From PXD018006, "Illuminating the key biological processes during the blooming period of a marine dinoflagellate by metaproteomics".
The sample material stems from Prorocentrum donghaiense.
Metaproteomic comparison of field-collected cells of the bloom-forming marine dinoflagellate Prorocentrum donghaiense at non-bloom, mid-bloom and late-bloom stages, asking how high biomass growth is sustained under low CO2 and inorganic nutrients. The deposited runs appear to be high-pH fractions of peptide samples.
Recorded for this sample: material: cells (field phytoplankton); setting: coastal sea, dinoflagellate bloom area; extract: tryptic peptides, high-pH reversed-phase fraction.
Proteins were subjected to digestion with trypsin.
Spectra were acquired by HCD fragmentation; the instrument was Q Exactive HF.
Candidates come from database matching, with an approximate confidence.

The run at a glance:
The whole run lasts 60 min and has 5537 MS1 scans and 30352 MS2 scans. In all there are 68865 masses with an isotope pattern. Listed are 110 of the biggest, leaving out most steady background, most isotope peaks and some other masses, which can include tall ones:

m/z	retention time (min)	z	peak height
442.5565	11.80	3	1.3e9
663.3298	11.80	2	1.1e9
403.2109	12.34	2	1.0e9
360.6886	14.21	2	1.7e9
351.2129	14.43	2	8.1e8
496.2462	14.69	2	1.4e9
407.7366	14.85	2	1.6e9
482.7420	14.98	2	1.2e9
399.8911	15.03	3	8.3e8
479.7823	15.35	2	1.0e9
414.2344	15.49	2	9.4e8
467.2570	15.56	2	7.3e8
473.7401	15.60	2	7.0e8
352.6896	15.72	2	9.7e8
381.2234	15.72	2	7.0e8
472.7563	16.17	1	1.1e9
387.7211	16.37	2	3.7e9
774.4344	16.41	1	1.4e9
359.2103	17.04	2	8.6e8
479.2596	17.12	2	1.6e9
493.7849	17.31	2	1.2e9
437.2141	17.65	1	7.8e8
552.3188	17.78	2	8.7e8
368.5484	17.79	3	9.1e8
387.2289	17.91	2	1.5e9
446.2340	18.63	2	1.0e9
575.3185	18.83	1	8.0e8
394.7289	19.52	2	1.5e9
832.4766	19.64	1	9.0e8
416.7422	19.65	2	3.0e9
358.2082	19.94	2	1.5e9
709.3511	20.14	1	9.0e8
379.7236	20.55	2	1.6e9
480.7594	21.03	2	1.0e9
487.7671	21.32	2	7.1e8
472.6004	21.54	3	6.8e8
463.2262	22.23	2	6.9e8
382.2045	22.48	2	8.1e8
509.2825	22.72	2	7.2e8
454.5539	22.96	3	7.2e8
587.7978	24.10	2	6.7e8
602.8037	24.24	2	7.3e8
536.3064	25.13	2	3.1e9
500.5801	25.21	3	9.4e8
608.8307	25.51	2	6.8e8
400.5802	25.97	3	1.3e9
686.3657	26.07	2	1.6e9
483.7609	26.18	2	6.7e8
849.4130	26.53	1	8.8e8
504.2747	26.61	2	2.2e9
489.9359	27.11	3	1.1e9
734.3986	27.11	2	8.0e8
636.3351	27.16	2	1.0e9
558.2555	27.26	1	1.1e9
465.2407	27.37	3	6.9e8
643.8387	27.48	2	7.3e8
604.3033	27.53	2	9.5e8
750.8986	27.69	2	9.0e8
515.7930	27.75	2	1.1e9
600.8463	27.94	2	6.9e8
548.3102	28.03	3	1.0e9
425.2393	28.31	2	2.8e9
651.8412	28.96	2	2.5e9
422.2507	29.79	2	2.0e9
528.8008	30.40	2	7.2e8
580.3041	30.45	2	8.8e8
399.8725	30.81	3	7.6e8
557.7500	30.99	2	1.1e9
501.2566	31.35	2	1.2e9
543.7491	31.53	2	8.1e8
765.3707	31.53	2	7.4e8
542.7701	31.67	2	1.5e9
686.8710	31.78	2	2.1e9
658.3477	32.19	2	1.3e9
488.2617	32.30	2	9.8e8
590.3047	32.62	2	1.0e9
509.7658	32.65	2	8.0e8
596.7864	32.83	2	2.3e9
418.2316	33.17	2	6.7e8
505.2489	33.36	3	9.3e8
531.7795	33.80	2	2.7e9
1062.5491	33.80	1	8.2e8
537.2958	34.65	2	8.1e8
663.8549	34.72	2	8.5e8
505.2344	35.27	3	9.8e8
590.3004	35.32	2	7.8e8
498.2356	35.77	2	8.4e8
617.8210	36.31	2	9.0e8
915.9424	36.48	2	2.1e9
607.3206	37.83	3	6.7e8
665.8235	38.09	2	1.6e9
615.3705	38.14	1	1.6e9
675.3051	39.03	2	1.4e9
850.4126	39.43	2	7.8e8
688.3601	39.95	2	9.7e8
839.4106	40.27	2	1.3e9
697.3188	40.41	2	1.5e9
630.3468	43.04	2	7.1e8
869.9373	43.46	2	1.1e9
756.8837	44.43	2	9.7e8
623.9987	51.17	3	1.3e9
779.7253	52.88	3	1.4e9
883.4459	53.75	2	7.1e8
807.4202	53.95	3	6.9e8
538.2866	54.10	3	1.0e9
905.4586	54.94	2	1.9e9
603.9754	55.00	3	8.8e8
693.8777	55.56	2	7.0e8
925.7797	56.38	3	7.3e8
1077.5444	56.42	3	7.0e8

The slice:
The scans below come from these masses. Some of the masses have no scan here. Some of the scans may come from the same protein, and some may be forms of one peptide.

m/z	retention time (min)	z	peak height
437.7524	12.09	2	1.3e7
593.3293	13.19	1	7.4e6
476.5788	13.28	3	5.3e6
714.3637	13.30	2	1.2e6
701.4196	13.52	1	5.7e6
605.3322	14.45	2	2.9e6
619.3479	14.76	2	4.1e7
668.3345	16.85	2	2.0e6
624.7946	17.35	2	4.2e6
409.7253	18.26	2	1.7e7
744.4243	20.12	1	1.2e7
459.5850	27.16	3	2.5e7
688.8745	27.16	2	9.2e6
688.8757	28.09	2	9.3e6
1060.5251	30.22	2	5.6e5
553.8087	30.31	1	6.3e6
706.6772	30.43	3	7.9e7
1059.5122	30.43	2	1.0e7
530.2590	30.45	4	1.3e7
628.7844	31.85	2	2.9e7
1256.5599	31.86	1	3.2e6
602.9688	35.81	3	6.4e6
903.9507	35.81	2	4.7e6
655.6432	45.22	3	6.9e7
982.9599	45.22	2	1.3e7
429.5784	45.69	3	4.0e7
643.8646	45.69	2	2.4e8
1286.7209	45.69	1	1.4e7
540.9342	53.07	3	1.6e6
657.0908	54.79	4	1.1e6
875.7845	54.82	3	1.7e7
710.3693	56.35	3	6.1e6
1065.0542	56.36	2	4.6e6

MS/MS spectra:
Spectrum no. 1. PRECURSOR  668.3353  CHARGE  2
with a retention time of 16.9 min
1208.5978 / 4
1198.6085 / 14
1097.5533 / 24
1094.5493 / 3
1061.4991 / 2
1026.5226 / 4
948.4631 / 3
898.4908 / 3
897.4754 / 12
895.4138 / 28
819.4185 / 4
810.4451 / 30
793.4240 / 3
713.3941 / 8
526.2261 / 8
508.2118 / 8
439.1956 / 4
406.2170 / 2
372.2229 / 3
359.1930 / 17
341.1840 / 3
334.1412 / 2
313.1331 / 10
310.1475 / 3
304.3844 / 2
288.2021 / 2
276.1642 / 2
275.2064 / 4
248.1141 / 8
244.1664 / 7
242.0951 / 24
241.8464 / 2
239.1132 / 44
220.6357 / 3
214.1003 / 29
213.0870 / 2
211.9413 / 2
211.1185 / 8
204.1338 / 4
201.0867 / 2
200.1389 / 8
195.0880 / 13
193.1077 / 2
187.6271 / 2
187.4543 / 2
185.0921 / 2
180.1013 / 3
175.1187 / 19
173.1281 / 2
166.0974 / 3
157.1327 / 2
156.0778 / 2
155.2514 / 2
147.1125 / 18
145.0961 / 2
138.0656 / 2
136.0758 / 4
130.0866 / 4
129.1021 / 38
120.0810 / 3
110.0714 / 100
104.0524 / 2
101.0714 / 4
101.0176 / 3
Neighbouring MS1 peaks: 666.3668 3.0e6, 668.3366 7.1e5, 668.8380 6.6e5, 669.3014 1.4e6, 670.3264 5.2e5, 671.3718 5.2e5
Proposed sequence: HTAESPPGPSSLR
Confidence: very high
Source protein: NADH:ubiquinone oxidoreductase intermediate-associated protein 30 domain-containing protein (PCOR1329_LOCUS65772, A0ABN9WBD6, Prorocentrum cordatum)
Interpreted peaks:
175.1187: y1
288.2021: y2
713.3941: y7
810.4451: y8
897.4754: y9
1026.5226: y10
1097.5533: y11
1198.6085: y12
239.1132: b2
310.1475: b3
439.1956: b4
526.2261: b5
793.4240: y8-17
508.2118: b5-18
211.1185: a2
185.0921: SP internal
201.0867: AE internal
110.0714: imm H

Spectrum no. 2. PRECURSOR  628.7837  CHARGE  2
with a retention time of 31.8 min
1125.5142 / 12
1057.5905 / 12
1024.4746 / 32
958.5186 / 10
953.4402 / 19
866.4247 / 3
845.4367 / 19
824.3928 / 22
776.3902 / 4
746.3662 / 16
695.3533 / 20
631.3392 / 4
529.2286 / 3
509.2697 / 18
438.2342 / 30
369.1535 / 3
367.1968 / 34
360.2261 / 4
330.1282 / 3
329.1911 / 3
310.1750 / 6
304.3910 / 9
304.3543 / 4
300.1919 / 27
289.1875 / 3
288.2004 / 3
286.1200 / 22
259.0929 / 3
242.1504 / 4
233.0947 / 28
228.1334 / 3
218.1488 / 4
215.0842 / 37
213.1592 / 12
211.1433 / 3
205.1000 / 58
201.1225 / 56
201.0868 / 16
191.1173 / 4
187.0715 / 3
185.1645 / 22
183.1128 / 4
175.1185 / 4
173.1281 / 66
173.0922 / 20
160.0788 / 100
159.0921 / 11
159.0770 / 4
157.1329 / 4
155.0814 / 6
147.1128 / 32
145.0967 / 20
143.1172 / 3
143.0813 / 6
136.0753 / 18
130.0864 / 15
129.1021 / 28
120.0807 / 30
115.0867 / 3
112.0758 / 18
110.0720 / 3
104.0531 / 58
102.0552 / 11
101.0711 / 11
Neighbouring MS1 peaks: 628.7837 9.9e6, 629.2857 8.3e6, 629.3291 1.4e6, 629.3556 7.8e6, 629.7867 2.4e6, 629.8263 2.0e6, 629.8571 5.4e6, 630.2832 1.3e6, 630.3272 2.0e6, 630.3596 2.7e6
Proposed sequence: MTAEEWAAGYK
Confidence: very high
Source protein: EF-hand domain-containing protein (PCOR1329_LOCUS5926, A0ABN9PTQ3, Prorocentrum cordatum)
Interpreted peaks:
147.1128: y1
310.1750: y2
367.1968: y3
438.2342: y4
509.2697: y5
695.3533: y6
824.3928: y7
953.4402: y8
1024.4746: y9
1125.5142: y10
233.0947: b2
129.1021: y1-18
130.0864: y1-17
215.0842: b2-18
286.1200: b3-18
205.1000: a2
115.0867: AA-28 internal
143.0813: AA internal
145.0967: TA-28 internal
155.0814: TA-18 internal
173.0922: TA internal
201.0868: AE internal
259.0929: EE internal
330.1282: AEE internal
102.0552: imm E
104.0531: imm M
136.0753: imm Y
159.0921: imm W

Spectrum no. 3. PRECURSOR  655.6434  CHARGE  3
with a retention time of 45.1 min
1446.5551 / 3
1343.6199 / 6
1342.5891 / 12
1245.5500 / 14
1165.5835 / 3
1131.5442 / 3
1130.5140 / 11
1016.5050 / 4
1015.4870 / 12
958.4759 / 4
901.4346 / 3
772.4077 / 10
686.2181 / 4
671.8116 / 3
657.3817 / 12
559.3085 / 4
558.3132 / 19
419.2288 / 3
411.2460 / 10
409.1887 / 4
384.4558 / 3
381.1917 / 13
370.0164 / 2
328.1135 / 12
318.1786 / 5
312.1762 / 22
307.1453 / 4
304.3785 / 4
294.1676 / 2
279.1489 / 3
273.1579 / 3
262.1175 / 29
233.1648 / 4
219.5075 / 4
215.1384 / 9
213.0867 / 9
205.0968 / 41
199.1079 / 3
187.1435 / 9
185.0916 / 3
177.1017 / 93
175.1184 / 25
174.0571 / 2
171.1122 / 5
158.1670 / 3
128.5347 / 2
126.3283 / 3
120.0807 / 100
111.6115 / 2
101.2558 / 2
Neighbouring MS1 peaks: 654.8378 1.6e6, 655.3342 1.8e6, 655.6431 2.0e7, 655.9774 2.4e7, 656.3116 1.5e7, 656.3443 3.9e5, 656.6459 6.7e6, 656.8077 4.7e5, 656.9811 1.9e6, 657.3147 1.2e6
Proposed sequence: GFGFITPDDGGEDVFVHR
Confidence: very high
Source protein: CSD domain-containing protein (PCOR1329_LOCUS58129, A0ABN9VIT5, Prorocentrum cordatum)
Interpreted peaks:
175.1184: y1
312.1762: y2
411.2460: y3
558.3132: y4
657.3817: y5
772.4077: y6
958.4759: y8
1015.4870: y9
1130.5140: y10
1245.5500: y11
1342.5891: y12
671.8116: y12^2+
205.0968: b2
262.1175: b3
409.1887: b4
294.1676: y2-18
177.1017: a2
381.1917: a4
171.1122: TP-28 internal
185.0916: PD-28 internal
187.1435: IT-28 internal
199.1079: TP internal
213.0867: PD internal
215.1384: IT internal
318.1786: GFI internal
328.1135: PDD internal
419.2288: GFIT internal
120.0807: imm F

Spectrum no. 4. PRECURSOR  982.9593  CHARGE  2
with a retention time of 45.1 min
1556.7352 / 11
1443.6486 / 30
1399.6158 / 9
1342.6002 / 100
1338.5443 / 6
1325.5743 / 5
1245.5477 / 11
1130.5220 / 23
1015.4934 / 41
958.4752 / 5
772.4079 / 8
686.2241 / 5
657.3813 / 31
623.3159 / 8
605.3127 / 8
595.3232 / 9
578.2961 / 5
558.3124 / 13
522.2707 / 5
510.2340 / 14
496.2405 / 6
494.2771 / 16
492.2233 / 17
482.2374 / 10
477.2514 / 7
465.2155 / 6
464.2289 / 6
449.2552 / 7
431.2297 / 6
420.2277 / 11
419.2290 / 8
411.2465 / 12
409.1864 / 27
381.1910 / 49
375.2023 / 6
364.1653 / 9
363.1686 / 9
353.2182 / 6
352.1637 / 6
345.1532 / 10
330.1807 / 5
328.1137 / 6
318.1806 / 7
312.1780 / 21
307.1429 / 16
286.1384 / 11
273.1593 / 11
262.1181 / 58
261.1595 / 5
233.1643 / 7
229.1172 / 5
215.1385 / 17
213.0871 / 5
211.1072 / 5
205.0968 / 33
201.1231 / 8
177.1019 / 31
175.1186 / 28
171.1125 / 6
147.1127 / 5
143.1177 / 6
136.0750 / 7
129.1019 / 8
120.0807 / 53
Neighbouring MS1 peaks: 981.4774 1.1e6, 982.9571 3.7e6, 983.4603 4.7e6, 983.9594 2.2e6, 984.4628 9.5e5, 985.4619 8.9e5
Same neutral mass as scan 3, in a different charge state and at about the same time. The peaks in common include scan 3's y4, y5, y6, y8, y9, y10, y11 and y12.
Proposed sequence: GFGFITPDDGGEDVFVHR
Confidence: very high
Source protein: CSD domain-containing protein (PCOR1329_LOCUS58129, A0ABN9VIT5, Prorocentrum cordatum)
Interpreted peaks:
175.1186: y1
312.1780: y2
411.2465: y3
558.3124: y4
657.3813: y5
772.4079: y6
958.4752: y8
1015.4934: y9
1130.5220: y10
1245.5477: y11
1342.6002: y12
1443.6486: y13
1556.7352: y14
205.0968: b2
262.1181: b3
409.1864: b4
522.2707: b5
623.3159: b6
1325.5743: y12-17
605.3127: b6-18
177.1019: a2
381.1910: a4
494.2771: a5
595.3232: a6
213.0871: PD internal
215.1385: IT internal
233.1643: FI-28 internal
261.1595: FI internal
318.1806: GFI internal
328.1137: PDD internal
352.1637: FGF internal
419.2290: GFIT internal
120.0807: imm F

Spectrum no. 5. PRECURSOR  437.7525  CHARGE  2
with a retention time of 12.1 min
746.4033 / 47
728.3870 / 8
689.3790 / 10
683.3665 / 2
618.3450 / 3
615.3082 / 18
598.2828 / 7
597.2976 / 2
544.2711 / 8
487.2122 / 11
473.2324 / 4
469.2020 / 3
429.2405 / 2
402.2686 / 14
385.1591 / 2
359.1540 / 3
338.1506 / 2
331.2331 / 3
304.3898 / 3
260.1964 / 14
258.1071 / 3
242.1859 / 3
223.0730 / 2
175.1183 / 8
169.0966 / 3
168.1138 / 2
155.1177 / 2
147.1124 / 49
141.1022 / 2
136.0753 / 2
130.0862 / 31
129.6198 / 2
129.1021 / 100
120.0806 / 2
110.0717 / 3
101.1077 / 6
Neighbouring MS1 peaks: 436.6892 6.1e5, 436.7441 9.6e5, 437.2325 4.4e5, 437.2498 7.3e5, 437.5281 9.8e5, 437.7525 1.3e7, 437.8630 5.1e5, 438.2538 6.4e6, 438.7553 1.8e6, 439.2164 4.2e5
Proposed sequence: KGATDAALK
Confidence: very high
Source protein: Uncharacterized protein (PCOR1329_LOCUS46423, A0ABN9U9C6, Prorocentrum cordatum)
Interpreted peaks:
147.1124: y1
260.1964: y2
331.2331: y3
402.2686: y4
618.3450: y6
689.3790: y7
746.4033: y8
473.2324: b5
544.2711: b6
615.3082: b7
728.3870: b8
129.1021: y1-18
130.0862: y1-17
242.1859: y2-18
168.1138: b2-18
169.0966: b2-17
597.2976: b7-18
598.2828: b7-17
101.1077: a1
429.2405: precursor-17^2+
258.1071: DAA internal
359.1540: ATDA internal

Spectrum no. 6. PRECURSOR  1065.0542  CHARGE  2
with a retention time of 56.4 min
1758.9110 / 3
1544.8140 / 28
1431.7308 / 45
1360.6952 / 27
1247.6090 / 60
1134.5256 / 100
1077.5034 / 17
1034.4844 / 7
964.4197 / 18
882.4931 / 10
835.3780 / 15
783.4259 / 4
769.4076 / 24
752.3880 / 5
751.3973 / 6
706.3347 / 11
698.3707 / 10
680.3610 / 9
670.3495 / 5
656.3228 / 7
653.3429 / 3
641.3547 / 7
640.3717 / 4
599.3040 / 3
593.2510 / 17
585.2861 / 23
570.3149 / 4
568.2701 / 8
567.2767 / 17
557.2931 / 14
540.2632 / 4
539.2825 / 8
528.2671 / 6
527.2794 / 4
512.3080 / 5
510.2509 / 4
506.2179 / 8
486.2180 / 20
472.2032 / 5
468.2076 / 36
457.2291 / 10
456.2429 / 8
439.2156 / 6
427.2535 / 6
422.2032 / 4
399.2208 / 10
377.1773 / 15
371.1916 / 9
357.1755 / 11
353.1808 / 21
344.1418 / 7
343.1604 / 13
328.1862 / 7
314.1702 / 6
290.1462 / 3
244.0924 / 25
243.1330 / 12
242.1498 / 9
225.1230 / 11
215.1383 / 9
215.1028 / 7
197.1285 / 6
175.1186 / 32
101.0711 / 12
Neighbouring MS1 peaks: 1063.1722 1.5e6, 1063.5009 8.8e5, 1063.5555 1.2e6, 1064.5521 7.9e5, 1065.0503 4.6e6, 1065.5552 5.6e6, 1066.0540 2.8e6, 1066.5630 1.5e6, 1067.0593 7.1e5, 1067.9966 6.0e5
Proposed sequence: ELQDVIAILGLEELSESDR
Confidence: very high
Source protein: H(+)-transporting two-sector ATPase (atpB, A8CCZ5, Prorocentrum micans)
Interpreted peaks:
175.1186: y1
290.1462: y2
377.1773: y3
506.2179: y4
593.2510: y5
706.3347: y6
835.3780: y7
964.4197: y8
1077.5034: y9
1134.5256: y10
1247.6090: y11
1360.6952: y12
1431.7308: y13
1544.8140: y14
1758.9110: y16
243.1330: b2
371.1916: b3
486.2180: b4
585.2861: b5
698.3707: b6
769.4076: b7
882.4931: b8
225.1230: b2-18
353.1808: b3-18
468.2076: b4-18
567.2767: b5-18
680.3610: b6-18
751.3973: b7-18
752.3880: b7-17
215.1383: a2
557.2931: a5
215.1028: DV internal
242.1498: LQ internal
244.0924: QD internal
328.1862: DVI internal
343.1604: QDV internal
357.1755: LQD internal
399.2208: DVIA internal
456.2429: LQDV internal
101.0711: imm Q

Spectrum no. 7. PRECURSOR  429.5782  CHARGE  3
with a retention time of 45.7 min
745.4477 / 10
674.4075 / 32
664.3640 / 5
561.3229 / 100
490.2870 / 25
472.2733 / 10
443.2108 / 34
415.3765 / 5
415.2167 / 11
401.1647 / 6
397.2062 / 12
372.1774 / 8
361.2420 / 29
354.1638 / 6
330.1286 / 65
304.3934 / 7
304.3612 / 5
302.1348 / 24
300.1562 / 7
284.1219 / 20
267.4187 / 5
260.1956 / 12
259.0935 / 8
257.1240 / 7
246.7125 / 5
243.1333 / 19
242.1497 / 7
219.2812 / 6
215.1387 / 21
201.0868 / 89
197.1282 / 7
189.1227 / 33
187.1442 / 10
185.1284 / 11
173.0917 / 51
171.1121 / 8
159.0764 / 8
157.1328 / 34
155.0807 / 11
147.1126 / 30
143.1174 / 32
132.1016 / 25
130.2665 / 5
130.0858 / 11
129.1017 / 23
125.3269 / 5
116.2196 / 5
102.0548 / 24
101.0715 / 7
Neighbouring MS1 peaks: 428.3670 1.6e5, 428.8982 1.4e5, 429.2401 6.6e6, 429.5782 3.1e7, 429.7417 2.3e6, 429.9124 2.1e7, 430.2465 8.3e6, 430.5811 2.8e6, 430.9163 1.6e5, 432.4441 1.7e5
Proposed sequence: AEELVALAETIK
Confidence: very high
Source protein: Uncharacterized protein (PCOR1329_LOCUS46423, A0ABN9U9C6, Prorocentrum cordatum)
Interpreted peaks:
147.1126: y1
260.1956: y2
361.2420: y3
490.2870: y4
561.3229: y5
674.4075: y6
745.4477: y7
201.0868: b2
330.1286: b3
443.2108: b4
129.1017: y1-18
130.0858: y1-17
472.2733: y4-18
173.0917: a2
302.1348: a3
415.2167: a4
143.1174: VA-28 internal
157.1328: AL-28 internal
171.1121: VA internal
185.1284: AL internal
187.1442: TI-28 internal
197.1282: TI-18 internal
215.1387: TI internal
243.1333: EL internal
259.0935: EE internal
354.1638: EEL-18 internal
372.1774: EEL internal
102.0548: imm E

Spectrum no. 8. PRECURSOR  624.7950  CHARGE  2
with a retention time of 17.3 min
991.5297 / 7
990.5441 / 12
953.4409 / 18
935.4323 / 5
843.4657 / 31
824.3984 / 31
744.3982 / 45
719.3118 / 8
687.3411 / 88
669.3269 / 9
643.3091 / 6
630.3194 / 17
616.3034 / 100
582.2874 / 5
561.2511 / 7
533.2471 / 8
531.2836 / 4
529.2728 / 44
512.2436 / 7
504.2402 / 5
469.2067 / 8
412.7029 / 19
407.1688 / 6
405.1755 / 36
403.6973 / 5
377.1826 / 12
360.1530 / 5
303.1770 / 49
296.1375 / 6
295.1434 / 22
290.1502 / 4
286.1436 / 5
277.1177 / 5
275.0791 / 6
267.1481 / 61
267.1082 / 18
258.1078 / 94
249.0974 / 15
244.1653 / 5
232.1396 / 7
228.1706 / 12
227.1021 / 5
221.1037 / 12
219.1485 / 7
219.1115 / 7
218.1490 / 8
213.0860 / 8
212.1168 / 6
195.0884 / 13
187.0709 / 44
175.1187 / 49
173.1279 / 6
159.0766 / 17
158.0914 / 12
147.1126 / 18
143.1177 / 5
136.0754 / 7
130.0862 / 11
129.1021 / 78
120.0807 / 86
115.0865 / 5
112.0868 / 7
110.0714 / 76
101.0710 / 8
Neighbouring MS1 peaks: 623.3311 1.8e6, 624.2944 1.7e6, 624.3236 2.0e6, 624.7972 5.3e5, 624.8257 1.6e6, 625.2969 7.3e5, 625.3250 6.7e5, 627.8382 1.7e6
Proposed sequence: FFEHGTPEQR selected as M+1
Confidence: very high
Source protein: PUM-HD domain-containing protein (PCOR1329_LOCUS21377, A0ABN9RJS2, Prorocentrum cordatum)
Interpreted peaks:
175.1187: y1
303.1770: y2
529.2728: y4
630.3194: y5
687.3411: y6
824.3984: y7
412.7029: y7^2+
953.4409: y8
295.1434: b2
719.3118: b6
158.0914: y1-17
512.2436: y4-17
669.3269: y6-18
403.6973: y7-18^2+
935.4323: y8-18
267.1481: a2
159.0766: GT internal
195.0884: HG internal
227.1021: PE internal
249.0974: EH-18 internal
258.1078: EQ internal
267.1082: EH internal
277.1177: FE internal
296.1375: HGT internal
101.0710: imm Q
110.0714: imm H
112.0868: imm R-17
120.0807: imm F

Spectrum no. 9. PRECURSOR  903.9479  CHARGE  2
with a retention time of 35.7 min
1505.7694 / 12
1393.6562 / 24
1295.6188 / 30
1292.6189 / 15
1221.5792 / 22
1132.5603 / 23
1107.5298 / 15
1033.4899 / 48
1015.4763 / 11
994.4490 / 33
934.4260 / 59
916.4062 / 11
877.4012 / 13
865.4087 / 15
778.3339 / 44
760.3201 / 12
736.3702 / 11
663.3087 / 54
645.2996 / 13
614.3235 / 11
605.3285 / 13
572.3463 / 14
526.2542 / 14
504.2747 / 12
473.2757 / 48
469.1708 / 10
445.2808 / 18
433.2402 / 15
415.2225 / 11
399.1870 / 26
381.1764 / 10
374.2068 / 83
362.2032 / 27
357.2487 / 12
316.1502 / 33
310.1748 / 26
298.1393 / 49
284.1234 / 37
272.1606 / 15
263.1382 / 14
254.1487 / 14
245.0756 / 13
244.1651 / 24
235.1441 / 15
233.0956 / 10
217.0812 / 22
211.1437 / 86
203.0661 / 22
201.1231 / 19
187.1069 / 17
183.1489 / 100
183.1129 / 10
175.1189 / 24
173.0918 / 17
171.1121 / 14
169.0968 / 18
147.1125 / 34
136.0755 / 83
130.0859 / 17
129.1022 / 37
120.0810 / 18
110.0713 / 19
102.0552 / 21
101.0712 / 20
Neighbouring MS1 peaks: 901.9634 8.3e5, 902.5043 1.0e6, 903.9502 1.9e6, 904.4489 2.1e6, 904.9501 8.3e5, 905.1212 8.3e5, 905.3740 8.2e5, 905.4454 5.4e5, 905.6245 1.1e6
Proposed sequence: DSVPIYVVGVN(+0.98)HSEYK
Confidence: very high
Source protein: Glyceraldehyde-3-phosphate dehydrogenase (PCOR1329_LOCUS39799, A0ABN9TLY5, Prorocentrum cordatum)
Interpreted peaks:
147.1125: y1
310.1748: y2
526.2542: y4
663.3087: y5
778.3339: y6
877.4012: y7
934.4260: y8
1033.4899: y9
1132.5603: y10
1295.6188: y11
1505.7694: y13
203.0661: b2
399.1870: b4
129.1022: y1-18
130.0859: y1-17
645.2996: y5-18
760.3201: y6-18
916.4062: y8-18
1015.4763: y9-18
284.1234: b3-18
381.1764: b4-18
374.2068: PIY internal
473.2757: VPIY internal
572.3463: PIYVV internal
102.0552: imm E
110.0713: imm H
136.0755: imm Y

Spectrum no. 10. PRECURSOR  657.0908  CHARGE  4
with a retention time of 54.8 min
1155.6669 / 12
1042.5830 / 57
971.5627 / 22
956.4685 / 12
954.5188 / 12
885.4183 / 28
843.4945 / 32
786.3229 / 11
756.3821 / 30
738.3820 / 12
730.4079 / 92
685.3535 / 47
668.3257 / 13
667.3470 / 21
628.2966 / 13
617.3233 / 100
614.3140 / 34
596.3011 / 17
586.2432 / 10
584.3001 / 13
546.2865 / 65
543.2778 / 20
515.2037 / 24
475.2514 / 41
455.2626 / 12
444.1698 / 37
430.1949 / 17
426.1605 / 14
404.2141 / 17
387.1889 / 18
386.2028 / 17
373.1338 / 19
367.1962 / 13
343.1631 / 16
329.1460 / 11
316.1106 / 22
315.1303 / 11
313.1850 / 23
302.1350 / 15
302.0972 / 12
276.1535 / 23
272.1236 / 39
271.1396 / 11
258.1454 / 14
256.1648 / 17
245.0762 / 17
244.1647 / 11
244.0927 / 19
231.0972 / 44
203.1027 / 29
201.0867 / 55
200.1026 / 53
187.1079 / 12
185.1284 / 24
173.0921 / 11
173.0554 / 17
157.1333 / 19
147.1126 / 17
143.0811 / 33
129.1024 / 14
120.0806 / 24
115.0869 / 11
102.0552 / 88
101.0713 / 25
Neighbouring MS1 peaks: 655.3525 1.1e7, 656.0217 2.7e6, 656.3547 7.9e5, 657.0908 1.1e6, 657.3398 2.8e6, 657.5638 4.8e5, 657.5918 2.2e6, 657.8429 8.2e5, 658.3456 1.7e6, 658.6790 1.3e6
Proposed sequence: TEAQLAAAEAAGDEAAIAQILAAAQEK
Confidence: very high
Source protein: Fibronectin type-III domain-containing protein (PCOR1329_LOCUS26630, A0ABN9S7C9, Prorocentrum cordatum)
Interpreted peaks:
147.1126: y1
276.1535: y2
404.2141: y3
475.2514: y4
546.2865: y5
617.3233: y6
730.4079: y7
843.4945: y8
971.5627: y9
1042.5830: y10
1155.6669: y11
231.0972: b2
302.1350: b3
430.1949: b4
543.2778: b5
614.3140: b6
685.3535: b7
756.3821: b8
885.4183: b9
956.4685: b10
129.1024: y1-18
258.1454: y2-18
386.2028: y3-18
387.1889: y3-17
954.5188: y9-17
596.3011: b6-18
667.3470: b7-18
668.3257: b7-17
738.3820: b8-18
203.1027: a2
115.0869: AA-28 internal
143.0811: AA internal
157.1333: LA-28 internal
173.0554: GD internal
173.0921: EA-28 internal
185.1284: LA internal
200.1026: AQ internal
201.0867: EA internal
244.0927: AGD internal
245.0762: DE internal
256.1648: LAA internal
271.1396: AAQ internal
272.1236: AAE internal
302.0972: GDE internal
313.1850: AQL internal
315.1303: AAGD internal
329.1460: EAQ internal
343.1631: AAAE internal
373.1338: AGDE internal
101.0713: imm Q
102.0552: imm E

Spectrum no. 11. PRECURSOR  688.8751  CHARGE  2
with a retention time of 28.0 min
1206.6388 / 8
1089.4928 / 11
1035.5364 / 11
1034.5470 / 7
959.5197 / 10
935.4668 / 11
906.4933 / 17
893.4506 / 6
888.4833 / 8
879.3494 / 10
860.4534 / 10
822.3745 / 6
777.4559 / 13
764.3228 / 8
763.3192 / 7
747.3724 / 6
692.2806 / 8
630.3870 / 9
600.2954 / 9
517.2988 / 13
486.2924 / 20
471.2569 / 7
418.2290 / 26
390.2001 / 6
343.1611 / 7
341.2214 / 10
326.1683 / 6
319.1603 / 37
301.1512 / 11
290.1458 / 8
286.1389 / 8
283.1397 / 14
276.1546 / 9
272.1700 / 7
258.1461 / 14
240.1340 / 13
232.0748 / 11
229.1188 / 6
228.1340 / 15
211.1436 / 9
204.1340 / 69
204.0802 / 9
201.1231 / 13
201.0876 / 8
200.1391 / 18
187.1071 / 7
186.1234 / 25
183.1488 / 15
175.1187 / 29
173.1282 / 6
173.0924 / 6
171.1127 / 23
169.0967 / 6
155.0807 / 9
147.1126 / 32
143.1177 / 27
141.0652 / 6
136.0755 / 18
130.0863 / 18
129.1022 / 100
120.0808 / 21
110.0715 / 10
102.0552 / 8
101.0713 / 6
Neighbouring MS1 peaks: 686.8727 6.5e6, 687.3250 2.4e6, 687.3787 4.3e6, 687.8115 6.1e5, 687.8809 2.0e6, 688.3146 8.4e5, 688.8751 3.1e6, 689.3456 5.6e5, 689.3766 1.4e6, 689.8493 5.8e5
Proposed sequence: VADGKEFLVVDGK
Confidence: very high
Source protein: Glyceraldehyde-3-phosphate dehydrogenase (PCOR1329_LOCUS39799, A0ABN9TLY5, Prorocentrum cordatum)
Interpreted peaks:
147.1126: y1
204.1340: y2
319.1603: y3
418.2290: y4
517.2988: y5
630.3870: y6
777.4559: y7
906.4933: y8
1206.6388: y11
171.1127: b2
286.1389: b3
343.1611: b4
471.2569: b5
600.2954: b6
747.3724: b7
860.4534: b8
959.5197: b9
129.1022: y1-18
130.0863: y1-17
186.1234: y2-18
187.1071: y2-17
301.1512: y3-18
888.4833: y8-18
143.1177: a2
258.1461: a3
390.2001: EFL internal
102.0552: imm E
120.0808: imm F

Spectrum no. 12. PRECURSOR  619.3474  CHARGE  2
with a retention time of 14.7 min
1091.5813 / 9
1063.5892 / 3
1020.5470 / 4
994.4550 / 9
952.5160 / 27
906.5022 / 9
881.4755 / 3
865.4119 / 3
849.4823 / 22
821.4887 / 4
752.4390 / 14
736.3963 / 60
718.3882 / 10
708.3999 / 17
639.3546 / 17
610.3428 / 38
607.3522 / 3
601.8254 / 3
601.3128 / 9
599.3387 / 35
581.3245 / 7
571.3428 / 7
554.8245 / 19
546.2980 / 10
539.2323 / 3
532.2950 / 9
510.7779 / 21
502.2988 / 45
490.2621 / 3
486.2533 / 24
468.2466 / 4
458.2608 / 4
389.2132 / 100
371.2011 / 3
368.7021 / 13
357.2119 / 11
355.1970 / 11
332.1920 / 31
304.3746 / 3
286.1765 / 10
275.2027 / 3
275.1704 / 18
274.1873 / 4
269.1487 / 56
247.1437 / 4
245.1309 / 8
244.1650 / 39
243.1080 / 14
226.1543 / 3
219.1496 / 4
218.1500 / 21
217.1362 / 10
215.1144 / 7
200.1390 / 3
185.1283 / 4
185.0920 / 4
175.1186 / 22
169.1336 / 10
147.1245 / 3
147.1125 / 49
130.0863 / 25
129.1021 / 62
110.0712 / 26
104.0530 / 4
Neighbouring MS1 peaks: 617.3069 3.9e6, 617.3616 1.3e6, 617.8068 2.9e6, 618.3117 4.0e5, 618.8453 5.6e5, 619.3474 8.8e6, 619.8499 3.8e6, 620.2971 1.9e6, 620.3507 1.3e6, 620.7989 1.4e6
Proposed sequence: E(+14.02)K(+14.02)AELHIGGGAK
Confidence: high
Source protein: Glyceraldehyde-3-phosphate dehydrogenase (PCOR1329_LOCUS39799, A0ABN9TLY5, Prorocentrum cordatum)
Interpreted peaks:
147.1125: y1
218.1500: y2
275.1704: y3
332.1920: y4
389.2132: y5
502.2988: y6
639.3546: y7
752.4390: y8
881.4755: y9
952.5160: y10
286.1765: b2
357.2119: b3
486.2533: b4
599.3387: b5
736.3963: b6
368.7021: b6^2+
849.4823: b7
906.5022: b8
1020.5470: b10
510.7779: b10^2+
1091.5813: b11
546.2980: b11^2+
129.1021: y1-18
130.0863: y1-17
200.1390: y2-18
269.1487: b2-17
468.2466: b4-18
581.3245: b5-18
718.3882: b6-18
458.2608: a4
571.3428: a5
708.3999: a6
821.4887: a7
1063.5892: a11
610.3428: precursor-18^2+
243.1080: GGGA internal
110.0712: imm H

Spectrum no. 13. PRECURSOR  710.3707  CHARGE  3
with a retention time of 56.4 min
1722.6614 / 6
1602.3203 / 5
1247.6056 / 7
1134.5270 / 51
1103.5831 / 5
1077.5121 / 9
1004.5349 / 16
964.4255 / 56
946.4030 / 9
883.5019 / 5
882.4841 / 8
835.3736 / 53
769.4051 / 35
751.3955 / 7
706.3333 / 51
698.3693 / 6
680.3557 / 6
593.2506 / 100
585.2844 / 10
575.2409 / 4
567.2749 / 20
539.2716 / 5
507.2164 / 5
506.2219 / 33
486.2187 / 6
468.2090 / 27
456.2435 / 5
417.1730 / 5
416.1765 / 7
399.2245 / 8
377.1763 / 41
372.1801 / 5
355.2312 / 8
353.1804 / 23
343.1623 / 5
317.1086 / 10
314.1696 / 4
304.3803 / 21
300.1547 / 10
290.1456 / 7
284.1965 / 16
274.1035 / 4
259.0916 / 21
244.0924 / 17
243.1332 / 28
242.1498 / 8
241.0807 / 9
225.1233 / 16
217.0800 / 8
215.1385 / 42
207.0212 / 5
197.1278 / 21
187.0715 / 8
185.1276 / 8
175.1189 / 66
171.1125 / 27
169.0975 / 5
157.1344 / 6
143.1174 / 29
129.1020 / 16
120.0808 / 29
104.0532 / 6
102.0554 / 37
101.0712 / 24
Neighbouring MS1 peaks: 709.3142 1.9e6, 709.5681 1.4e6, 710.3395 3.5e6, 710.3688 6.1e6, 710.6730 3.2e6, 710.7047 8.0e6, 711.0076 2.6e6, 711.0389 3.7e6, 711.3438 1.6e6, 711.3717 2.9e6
The same neutral mass as scan 6, in a different charge state and at about the same time. Recurring here: scan 6's y4, y5, y6, y7, y8, y9, y10 and y11.
Proposed sequence: ELQDVIAILGLEELSESDR
Confidence: very high
Source protein: H(+)-transporting two-sector ATPase (atpB, A8CCZ5, Prorocentrum micans)
Interpreted peaks:
175.1189: y1
290.1456: y2
377.1763: y3
506.2219: y4
593.2506: y5
706.3333: y6
835.3736: y7
964.4255: y8
1077.5121: y9
1134.5270: y10
1247.6056: y11
243.1332: b2
486.2187: b4
585.2844: b5
698.3693: b6
769.4051: b7
882.4841: b8
575.2409: y5-18
946.4030: y8-18
225.1233: b2-18
353.1804: b3-18
468.2090: b4-18
567.2749: b5-18
680.3557: b6-18
751.3955: b7-18
102.0554: a1
215.1385: a2
143.1174: LG-28 internal
157.1344: IA-28 internal
171.1125: LG internal
185.1276: IA internal
217.0800: SE internal
241.0807: EE-18 internal
242.1498: LQ internal
244.0924: QD internal
259.0916: EE internal
284.1965: VIA internal
300.1547: GLE internal
343.1623: QDV internal
355.2312: AILG internal
399.2245: DVIA internal
456.2435: LQDV internal
101.0712: imm Q

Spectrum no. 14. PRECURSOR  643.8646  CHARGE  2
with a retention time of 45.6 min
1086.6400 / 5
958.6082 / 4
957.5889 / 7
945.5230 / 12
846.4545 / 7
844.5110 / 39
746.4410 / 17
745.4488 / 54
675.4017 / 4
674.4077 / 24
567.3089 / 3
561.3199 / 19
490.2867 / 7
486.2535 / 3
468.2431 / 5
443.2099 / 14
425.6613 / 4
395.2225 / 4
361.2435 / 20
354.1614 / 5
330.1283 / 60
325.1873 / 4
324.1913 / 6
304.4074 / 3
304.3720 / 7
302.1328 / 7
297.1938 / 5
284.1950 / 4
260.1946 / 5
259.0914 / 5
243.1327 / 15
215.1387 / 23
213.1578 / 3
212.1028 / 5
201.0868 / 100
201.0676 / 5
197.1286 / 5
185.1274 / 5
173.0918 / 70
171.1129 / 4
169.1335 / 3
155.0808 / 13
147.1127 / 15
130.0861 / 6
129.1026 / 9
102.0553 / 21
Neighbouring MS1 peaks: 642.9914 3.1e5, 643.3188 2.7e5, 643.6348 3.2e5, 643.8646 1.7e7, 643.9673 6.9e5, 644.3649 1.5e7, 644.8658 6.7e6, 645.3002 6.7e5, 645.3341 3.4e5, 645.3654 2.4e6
The same neutral mass as scan 7, at another charge and at about the same time. Recurring here: scan 7's b4, y1, y2, y3, y4, y5, y6 and y7.
Proposed sequence: AEELVALAETIK
Confidence: very high
Source protein: Uncharacterized protein (PCOR1329_LOCUS46423, A0ABN9U9C6, Prorocentrum cordatum)
Interpreted peaks:
147.1127: y1
260.1946: y2
361.2435: y3
490.2867: y4
561.3199: y5
674.4077: y6
745.4488: y7
844.5110: y8
957.5889: y9
1086.6400: y10
201.0868: b2
330.1283: b3
443.2099: b4
129.1026: y1-18
130.0861: y1-17
173.0918: a2
302.1328: a3
171.1129: VA internal
185.1274: AL internal
197.1286: TI-18 internal
213.1578: LV internal
215.1387: TI internal
243.1327: EL internal
259.0914: EE internal
284.1950: LVA internal
102.0553: imm E

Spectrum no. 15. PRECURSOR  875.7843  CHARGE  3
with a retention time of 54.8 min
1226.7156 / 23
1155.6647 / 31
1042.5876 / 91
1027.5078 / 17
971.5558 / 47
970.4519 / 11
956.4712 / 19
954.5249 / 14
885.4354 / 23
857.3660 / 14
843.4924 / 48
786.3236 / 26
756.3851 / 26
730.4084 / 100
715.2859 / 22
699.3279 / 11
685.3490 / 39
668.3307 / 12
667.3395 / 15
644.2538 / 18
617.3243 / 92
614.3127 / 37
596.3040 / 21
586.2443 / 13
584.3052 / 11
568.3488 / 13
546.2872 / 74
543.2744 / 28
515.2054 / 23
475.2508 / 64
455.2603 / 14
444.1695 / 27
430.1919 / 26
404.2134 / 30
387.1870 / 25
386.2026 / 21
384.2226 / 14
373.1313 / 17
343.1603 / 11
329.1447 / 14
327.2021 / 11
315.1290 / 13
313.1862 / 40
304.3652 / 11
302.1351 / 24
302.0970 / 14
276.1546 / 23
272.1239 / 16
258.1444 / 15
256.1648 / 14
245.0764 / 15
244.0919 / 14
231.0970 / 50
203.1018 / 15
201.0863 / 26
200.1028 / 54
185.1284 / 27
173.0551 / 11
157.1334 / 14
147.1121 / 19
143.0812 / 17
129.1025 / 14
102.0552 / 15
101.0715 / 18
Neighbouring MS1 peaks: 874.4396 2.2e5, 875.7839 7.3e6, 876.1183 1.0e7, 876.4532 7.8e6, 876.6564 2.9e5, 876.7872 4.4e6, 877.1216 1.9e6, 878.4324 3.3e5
Same neutral mass as scan 10, in a different charge state and at about the same time. Recurring here: scan 10's y4, y5, y6, y7, y8, y9, y10 and y11.
Proposed sequence: TEAQLAAAEAAGDEAAIAQILAAAQEK
Confidence: very high
Source protein: Fibronectin type-III domain-containing protein (PCOR1329_LOCUS26630, A0ABN9S7C9, Prorocentrum cordatum)
Interpreted peaks:
147.1121: y1
276.1546: y2
404.2134: y3
475.2508: y4
546.2872: y5
617.3243: y6
730.4084: y7
843.4924: y8
971.5558: y9
1042.5876: y10
1155.6647: y11
1226.7156: y12
231.0970: b2
302.1351: b3
430.1919: b4
543.2744: b5
614.3127: b6
685.3490: b7
756.3851: b8
885.4354: b9
956.4712: b10
1027.5078: b11
129.1025: y1-18
258.1444: y2-18
386.2026: y3-18
387.1870: y3-17
954.5249: y9-17
596.3040: b6-18
667.3395: b7-18
668.3307: b7-17
203.1018: a2
143.0812: AA internal
157.1334: LA-28 internal
173.0551: GD internal
185.1284: LA internal
200.1028: AQ internal
201.0863: EA internal
244.0919: AGD internal
245.0764: DE internal
256.1648: LAA internal
272.1239: AAE internal
302.0970: GDE internal
313.1862: AQL internal
315.1290: AAGD internal
327.2021: LAAA internal
329.1447: EAQ internal
343.1603: AAAE internal
384.2226: AQLA internal
101.0715: imm Q
102.0552: imm E

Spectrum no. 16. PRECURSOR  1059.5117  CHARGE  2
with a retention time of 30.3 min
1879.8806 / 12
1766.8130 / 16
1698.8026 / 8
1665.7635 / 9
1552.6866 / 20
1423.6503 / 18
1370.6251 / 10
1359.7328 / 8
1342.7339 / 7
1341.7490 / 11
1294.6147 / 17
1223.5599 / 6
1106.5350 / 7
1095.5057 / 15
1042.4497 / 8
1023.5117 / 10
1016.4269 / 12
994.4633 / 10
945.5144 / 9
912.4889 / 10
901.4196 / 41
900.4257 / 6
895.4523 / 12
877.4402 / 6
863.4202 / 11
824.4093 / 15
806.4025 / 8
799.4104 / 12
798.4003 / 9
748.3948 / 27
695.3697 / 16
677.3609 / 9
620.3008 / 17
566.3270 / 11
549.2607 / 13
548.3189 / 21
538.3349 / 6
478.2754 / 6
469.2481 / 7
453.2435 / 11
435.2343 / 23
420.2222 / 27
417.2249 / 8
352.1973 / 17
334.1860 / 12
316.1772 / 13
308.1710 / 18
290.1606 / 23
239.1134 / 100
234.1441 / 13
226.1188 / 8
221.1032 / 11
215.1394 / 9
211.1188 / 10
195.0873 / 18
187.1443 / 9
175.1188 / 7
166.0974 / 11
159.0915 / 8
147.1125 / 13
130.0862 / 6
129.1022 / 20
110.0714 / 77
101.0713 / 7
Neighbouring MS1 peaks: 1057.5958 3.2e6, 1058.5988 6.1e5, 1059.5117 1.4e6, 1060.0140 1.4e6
Proposed sequence: HTITLEEAQTMDKAEWSK
Confidence: very high
Source protein: ATP synthase subunit gamma (PCOR1329_LOCUS287, A0ABN9PBA1, Prorocentrum cordatum)
Interpreted peaks:
147.1125: y1
234.1441: y2
420.2222: y3
549.2607: y4
620.3008: y5
748.3948: y6
863.4202: y7
994.4633: y8
1095.5057: y9
1223.5599: y10
1294.6147: y11
1423.6503: y12
1552.6866: y13
1665.7635: y14
1766.8130: y15
1879.8806: y16
239.1134: b2
352.1973: b3
453.2435: b4
566.3270: b5
695.3697: b6
824.4093: b7
895.4523: b8
1023.5117: b9
1370.6251: b12
1698.8026: b15
129.1022: y1-18
130.0862: y1-17
221.1032: b2-18
334.1860: b3-18
435.2343: b4-18
548.3189: b5-18
677.3609: b6-18
806.4025: b7-18
877.4402: b8-18
1106.5350: b10-18
211.1188: a2
538.3349: a5
187.1443: TI-28 internal
215.1394: TI internal
101.0713: imm Q
110.0714: imm H
159.0915: imm W

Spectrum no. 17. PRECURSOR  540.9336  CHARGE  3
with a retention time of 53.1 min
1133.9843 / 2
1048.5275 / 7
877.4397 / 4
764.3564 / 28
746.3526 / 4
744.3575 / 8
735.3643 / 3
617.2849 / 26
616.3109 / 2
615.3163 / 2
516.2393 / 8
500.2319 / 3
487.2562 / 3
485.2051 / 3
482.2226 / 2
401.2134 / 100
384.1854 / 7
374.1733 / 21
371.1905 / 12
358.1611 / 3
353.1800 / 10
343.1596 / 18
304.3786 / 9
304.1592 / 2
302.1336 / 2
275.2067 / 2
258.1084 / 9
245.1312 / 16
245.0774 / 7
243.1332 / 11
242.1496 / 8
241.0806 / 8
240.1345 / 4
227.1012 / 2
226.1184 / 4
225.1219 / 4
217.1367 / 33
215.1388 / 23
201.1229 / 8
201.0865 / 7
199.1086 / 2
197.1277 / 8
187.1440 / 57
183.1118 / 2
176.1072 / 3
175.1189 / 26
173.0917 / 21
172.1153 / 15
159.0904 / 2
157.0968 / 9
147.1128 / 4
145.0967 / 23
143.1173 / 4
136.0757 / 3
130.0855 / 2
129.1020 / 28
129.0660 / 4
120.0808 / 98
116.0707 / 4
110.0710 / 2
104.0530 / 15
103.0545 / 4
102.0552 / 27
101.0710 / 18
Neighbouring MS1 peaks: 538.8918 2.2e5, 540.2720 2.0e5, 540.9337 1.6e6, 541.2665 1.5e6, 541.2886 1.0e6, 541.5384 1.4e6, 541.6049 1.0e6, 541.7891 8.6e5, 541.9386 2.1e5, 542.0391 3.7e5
Proposed sequence: unassigned

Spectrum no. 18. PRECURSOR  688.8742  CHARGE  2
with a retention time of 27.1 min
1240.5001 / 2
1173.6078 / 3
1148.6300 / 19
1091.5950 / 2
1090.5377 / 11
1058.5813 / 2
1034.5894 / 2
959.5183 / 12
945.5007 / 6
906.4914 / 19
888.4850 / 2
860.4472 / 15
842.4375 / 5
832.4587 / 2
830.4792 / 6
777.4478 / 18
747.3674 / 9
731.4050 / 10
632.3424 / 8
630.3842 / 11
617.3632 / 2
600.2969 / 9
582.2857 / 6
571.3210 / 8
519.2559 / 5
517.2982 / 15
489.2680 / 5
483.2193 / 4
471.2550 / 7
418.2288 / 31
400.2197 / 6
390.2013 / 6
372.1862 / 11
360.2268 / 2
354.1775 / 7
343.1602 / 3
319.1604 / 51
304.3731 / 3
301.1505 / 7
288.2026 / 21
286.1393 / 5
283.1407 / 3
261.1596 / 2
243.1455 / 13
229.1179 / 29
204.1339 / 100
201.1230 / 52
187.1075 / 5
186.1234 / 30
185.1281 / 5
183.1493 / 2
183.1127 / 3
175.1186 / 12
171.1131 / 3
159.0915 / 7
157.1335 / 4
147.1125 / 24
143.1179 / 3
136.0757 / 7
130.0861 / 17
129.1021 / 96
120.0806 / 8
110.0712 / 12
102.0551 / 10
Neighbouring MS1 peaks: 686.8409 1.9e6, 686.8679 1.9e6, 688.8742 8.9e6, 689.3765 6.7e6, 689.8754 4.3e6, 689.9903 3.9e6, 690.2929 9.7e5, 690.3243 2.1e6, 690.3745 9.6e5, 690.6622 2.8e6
The same precursor as scan 11. Shared peaks include that scan's y1, y2, y3, y4, y5, y6, y7 and y8.
Proposed sequence: VADGKEFLVVDGK
Confidence: very high
Source protein: Glyceraldehyde-3-phosphate dehydrogenase (PCOR1329_LOCUS39799, A0ABN9TLY5, Prorocentrum cordatum)
Interpreted peaks:
147.1125: y1
204.1339: y2
319.1604: y3
418.2288: y4
517.2982: y5
630.3842: y6
777.4478: y7
906.4914: y8
1034.5894: y9
171.1131: b2
286.1393: b3
343.1602: b4
471.2550: b5
600.2969: b6
747.3674: b7
860.4472: b8
959.5183: b9
1058.5813: b10
1173.6078: b11
129.1021: y1-18
130.0861: y1-17
186.1234: y2-18
187.1075: y2-17
301.1505: y3-18
400.2197: y4-18
888.4850: y8-18
582.2857: b6-18
842.4375: b8-18
143.1179: a2
832.4587: a8
261.1596: FL internal
360.2268: FLV internal
372.1862: ADGK internal
390.2013: EFL internal
489.2680: EFLV internal
102.0551: imm E
120.0806: imm F

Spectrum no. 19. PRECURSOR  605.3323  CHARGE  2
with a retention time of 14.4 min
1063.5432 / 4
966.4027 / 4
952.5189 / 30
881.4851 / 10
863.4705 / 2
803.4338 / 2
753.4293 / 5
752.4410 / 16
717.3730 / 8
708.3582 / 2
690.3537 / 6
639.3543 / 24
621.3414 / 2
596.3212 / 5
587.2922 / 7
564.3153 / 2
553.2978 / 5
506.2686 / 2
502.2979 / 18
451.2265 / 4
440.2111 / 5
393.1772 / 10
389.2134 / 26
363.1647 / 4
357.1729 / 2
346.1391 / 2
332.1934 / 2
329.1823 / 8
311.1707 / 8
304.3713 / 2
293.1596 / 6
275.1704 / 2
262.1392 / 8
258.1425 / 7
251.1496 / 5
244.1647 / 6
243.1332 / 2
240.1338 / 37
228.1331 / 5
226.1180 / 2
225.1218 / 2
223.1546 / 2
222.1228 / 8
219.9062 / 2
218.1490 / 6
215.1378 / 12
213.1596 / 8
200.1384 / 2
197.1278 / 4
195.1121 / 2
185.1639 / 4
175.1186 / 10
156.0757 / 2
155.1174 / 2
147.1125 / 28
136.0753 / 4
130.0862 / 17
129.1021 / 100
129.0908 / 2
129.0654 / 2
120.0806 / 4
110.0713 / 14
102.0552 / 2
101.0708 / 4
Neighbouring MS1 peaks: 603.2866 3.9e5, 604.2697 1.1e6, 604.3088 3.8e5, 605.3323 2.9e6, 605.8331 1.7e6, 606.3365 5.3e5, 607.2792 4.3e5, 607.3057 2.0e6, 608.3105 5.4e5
Relative to scan 12, the neutral mass is about 28.03 Da lighter. The peaks in common include scan 12's y3, y4, y5, y6, y7, y8, y9 and y10. Shifted by that mass: that scan's b2 to 258.1425, b3 to 329.1823, b6 to 708.3582, b11 to 1063.5432.
Proposed sequence: EKAELHIGGGAK
Confidence: very high
Source protein: Glyceraldehyde-3-phosphate dehydrogenase (PCOR1329_LOCUS39799, A0ABN9TLY5, Prorocentrum cordatum)
Interpreted peaks:
147.1125: y1
218.1490: y2
275.1704: y3
332.1934: y4
389.2134: y5
502.2979: y6
639.3543: y7
752.4410: y8
881.4851: y9
952.5189: y10
258.1425: b2
329.1823: b3
708.3582: b6
1063.5432: b11
129.1021: y1-18
130.0862: y1-17
200.1384: y2-18
863.4705: y9-18
240.1338: b2-18
311.1707: b3-18
440.2111: b4-18
553.2978: b5-18
690.3537: b6-18
803.4338: b7-18
102.0552: a1
596.3212: precursor-18^2+
101.0708: GA-28 internal
129.0654: GA internal
215.1378: EL-28 internal
223.1546: LH-28 internal
225.1218: EL-18 internal
228.1331: IGG internal
243.1332: EL internal
251.1496: LH internal
451.2265: AELH internal
110.0713: imm H

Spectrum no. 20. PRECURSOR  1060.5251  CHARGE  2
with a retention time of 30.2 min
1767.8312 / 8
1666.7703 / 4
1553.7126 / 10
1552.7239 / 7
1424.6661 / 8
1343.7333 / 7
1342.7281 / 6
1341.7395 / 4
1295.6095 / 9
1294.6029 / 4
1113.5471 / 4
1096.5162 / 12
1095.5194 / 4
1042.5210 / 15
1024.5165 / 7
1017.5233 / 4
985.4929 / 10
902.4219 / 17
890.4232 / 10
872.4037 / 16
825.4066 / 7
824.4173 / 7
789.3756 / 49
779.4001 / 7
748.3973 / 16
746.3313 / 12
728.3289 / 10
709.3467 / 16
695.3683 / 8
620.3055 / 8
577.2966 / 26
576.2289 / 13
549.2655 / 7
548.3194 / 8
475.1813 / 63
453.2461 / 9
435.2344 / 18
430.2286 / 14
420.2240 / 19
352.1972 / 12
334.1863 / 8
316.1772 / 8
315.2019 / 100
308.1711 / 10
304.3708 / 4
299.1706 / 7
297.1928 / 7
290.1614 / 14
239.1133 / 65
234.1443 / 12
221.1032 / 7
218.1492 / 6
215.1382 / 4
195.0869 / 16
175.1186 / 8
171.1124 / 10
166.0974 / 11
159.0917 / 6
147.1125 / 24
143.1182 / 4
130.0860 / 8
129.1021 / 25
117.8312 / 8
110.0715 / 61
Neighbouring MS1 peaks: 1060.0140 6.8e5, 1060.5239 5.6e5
Proposed sequence: HTITLEEAQTMDKAEWSK selected as M+2
Confidence: low
Competing matches: HTITLEEAQ(+0.98)TMDKAEWSK selected as M+1 - very low
Source protein: ATP synthase subunit gamma (PCOR1329_LOCUS287, A0ABN9PBA1, Prorocentrum cordatum)
Interpreted peaks under the best match:
147.1125: y1
234.1443: y2
420.2240: y3
549.2655: y4
620.3055: y5
748.3973: y6
1095.5194: y9
1294.6029: y11
239.1133: b2
352.1972: b3
453.2461: b4
695.3683: b6
824.4173: b7
129.1021: y1-18
130.0860: y1-17
221.1032: b2-18
334.1863: b3-18
435.2344: b4-18
548.3194: b5-18
110.0715: imm H
159.0917: imm W
1096.5162: y9 M+1
1295.6095: y11 M+1

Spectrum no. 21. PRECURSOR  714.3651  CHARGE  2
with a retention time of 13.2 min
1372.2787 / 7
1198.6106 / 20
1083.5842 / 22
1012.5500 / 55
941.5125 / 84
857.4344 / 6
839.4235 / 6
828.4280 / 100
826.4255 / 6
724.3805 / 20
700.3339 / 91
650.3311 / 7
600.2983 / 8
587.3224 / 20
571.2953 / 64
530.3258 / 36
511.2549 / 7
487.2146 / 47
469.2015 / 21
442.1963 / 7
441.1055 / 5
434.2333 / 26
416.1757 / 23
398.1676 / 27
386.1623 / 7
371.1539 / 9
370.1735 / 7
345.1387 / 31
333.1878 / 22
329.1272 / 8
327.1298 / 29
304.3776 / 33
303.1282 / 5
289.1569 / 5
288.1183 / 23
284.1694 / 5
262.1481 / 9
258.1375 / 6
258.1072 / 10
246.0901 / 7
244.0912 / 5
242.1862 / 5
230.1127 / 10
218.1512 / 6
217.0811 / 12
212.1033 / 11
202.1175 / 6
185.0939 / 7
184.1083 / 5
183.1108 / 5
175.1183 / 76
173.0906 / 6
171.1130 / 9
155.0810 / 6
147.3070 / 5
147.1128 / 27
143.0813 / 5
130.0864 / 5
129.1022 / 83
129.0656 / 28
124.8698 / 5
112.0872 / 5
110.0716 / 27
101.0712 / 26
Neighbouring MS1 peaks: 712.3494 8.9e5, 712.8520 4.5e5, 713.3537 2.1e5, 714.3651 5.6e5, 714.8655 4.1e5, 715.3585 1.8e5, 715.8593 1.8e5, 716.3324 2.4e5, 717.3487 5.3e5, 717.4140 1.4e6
Proposed sequence: GATDAALKEHTASR
Confidence: very high
Source protein: Uncharacterized protein (PCOR1329_LOCUS46423, A0ABN9U9C6, Prorocentrum cordatum)
Interpreted peaks:
175.1183: y1
262.1481: y2
333.1878: y3
434.2333: y4
571.2953: y5
700.3339: y6
828.4280: y7
941.5125: y8
1012.5500: y9
1083.5842: y10
1198.6106: y11
650.3311: y12^2+
129.0656: b2
230.1127: b3
345.1387: b4
416.1757: b5
487.2146: b6
600.2983: b7
857.4344: b9
212.1033: b3-18
327.1298: b4-18
398.1676: b5-18
469.2015: b6-18
839.4235: b9-18
101.0712: a2
202.1175: a3
143.0813: AA internal
155.0810: AT-18 internal
173.0906: AT internal
217.0811: TD internal
242.1862: LK internal
258.1072: DAA internal
288.1183: ATD internal
110.0716: imm H
112.0872: imm R-17

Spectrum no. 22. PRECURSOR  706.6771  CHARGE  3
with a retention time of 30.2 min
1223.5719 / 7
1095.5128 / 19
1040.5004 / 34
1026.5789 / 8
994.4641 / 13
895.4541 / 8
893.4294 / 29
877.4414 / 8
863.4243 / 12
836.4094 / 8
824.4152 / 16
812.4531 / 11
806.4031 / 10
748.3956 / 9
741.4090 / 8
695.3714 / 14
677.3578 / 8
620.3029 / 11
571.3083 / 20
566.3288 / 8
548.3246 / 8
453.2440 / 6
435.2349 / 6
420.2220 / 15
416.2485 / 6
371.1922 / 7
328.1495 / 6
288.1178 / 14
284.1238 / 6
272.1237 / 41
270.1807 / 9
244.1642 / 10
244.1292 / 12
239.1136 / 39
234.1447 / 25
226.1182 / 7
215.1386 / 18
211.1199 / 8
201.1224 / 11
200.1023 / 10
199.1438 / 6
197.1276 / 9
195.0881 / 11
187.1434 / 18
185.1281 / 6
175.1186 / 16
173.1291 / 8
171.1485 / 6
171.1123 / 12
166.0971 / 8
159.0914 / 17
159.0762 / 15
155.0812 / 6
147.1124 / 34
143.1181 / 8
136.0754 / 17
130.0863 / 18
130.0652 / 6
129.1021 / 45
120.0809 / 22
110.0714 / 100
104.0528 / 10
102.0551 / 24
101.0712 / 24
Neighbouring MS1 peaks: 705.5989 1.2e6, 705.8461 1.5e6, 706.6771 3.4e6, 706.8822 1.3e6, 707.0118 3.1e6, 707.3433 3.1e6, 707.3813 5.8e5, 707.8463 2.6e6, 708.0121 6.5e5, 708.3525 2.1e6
The same neutral mass as scan 16, at another charge and at about the same time. Shared peaks include that scan's y2, y3, y5, y6, y7, y8, y9 and y10.
Proposed sequence: HTITLEEAQTMDKAEWSK
Confidence: very high
Source protein: ATP synthase subunit gamma (PCOR1329_LOCUS287, A0ABN9PBA1, Prorocentrum cordatum)
Interpreted peaks:
147.1124: y1
234.1447: y2
420.2220: y3
620.3029: y5
748.3956: y6
863.4243: y7
994.4641: y8
1095.5128: y9
1223.5719: y10
239.1136: b2
453.2440: b4
566.3288: b5
695.3714: b6
824.4152: b7
895.4541: b8
129.1021: y1-18
130.0863: y1-17
435.2349: b4-18
677.3578: b6-18
806.4031: b7-18
877.4414: b8-18
211.1199: a2
187.1434: TI-28 internal
197.1276: TI-18 internal
200.1023: AQ internal
215.1386: TI internal
244.1292: DK internal
101.0712: imm Q
102.0551: imm E
104.0528: imm M
110.0714: imm H
159.0914: imm W

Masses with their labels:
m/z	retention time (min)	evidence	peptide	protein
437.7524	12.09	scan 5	KGATDAALK	Uncharacterized protein (A0ABN9U9C6)
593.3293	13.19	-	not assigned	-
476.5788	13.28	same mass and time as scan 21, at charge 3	GATDAALKEHTASR	Uncharacterized protein (A0ABN9U9C6)
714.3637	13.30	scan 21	GATDAALKEHTASR	Uncharacterized protein (A0ABN9U9C6)
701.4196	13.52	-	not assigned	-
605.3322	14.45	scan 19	EKAELHIGGGAK	Glyceraldehyde-3-phosphate dehydrogenase (A0ABN9TLY5)
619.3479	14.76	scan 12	E(+14.02)K(+14.02)AELHIGGGAK	Glyceraldehyde-3-phosphate dehydrogenase (A0ABN9TLY5)
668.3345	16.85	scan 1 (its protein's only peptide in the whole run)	HTAESPPGPSSLR	NADH:ubiquinone oxidoreductase intermediate-associated protein 30 domain-containing protein (A0ABN9WBD6) (rests on one peptide)
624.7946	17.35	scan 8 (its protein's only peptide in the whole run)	FFEHGTPEQR selected as M+1	PUM-HD domain-containing protein (A0ABN9RJS2) (rests on one peptide)
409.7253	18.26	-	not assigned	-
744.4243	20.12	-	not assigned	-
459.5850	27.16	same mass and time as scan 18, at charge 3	VADGKEFLVVDGK	Glyceraldehyde-3-phosphate dehydrogenase (A0ABN9TLY5)
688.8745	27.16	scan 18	VADGKEFLVVDGK	Glyceraldehyde-3-phosphate dehydrogenase (A0ABN9TLY5)
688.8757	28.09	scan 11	VADGKEFLVVDGK	Glyceraldehyde-3-phosphate dehydrogenase (A0ABN9TLY5)
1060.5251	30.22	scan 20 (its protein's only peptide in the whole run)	HTITLEEAQTMDKAEWSK selected as M+2 (uncertain)	ATP synthase subunit gamma (A0ABN9PBA1) (rests on one peptide)
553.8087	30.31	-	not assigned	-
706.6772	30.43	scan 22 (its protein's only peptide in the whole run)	HTITLEEAQTMDKAEWSK	ATP synthase subunit gamma (A0ABN9PBA1) (rests on one peptide)
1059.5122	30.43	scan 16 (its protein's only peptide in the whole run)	HTITLEEAQTMDKAEWSK	ATP synthase subunit gamma (A0ABN9PBA1) (rests on one peptide)
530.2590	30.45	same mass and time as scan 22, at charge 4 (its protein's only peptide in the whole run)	HTITLEEAQTMDKAEWSK	ATP synthase subunit gamma (A0ABN9PBA1) (rests on one peptide)
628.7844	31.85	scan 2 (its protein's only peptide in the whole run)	MTAEEWAAGYK	EF-hand domain-containing protein (A0ABN9PTQ3) (rests on one peptide)
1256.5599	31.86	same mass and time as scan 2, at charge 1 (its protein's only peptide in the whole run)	MTAEEWAAGYK	EF-hand domain-containing protein (A0ABN9PTQ3) (rests on one peptide)
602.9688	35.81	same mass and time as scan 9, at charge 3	DSVPIYVVGVN(+0.98)HSEYK	Glyceraldehyde-3-phosphate dehydrogenase (A0ABN9TLY5)
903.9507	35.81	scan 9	DSVPIYVVGVN(+0.98)HSEYK	Glyceraldehyde-3-phosphate dehydrogenase (A0ABN9TLY5)
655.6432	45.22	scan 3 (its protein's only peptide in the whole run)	GFGFITPDDGGEDVFVHR	CSD domain-containing protein (A0ABN9VIT5) (rests on one peptide)
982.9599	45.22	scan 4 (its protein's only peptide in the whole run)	GFGFITPDDGGEDVFVHR	CSD domain-containing protein (A0ABN9VIT5) (rests on one peptide)
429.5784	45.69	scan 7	AEELVALAETIK	Uncharacterized protein (A0ABN9U9C6)
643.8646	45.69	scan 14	AEELVALAETIK	Uncharacterized protein (A0ABN9U9C6)
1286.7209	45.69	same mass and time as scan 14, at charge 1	AEELVALAETIK	Uncharacterized protein (A0ABN9U9C6)
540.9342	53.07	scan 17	not assigned	-
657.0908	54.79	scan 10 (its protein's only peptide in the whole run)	TEAQLAAAEAAGDEAAIAQILAAAQEK	Fibronectin type-III domain-containing protein (A0ABN9S7C9) (rests on one peptide)
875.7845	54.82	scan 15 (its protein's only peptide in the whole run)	TEAQLAAAEAAGDEAAIAQILAAAQEK	Fibronectin type-III domain-containing protein (A0ABN9S7C9) (rests on one peptide)
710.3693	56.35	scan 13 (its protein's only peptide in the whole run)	ELQDVIAILGLEELSESDR	atpB (rests on one peptide)
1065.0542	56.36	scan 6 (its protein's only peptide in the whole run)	ELQDVIAILGLEELSESDR	atpB (rests on one peptide)

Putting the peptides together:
- Scans 5, 7, 14 and 21: 3 peptides of Uncharacterized protein (PCOR1329_LOCUS46423, A0ABN9U9C6, Prorocentrum cordatum). These scans cover residues 92-106 and 304-315 of its 382 residues.
- Scans 9, 11, 12, 18 and 19: 3 peptides of Glyceraldehyde-3-phosphate dehydrogenase (PCOR1329_LOCUS39799, A0ABN9TLY5, Prorocentrum cordatum). These scans cover residues 63-75, 109-120 and 130-145 of its 343 residues.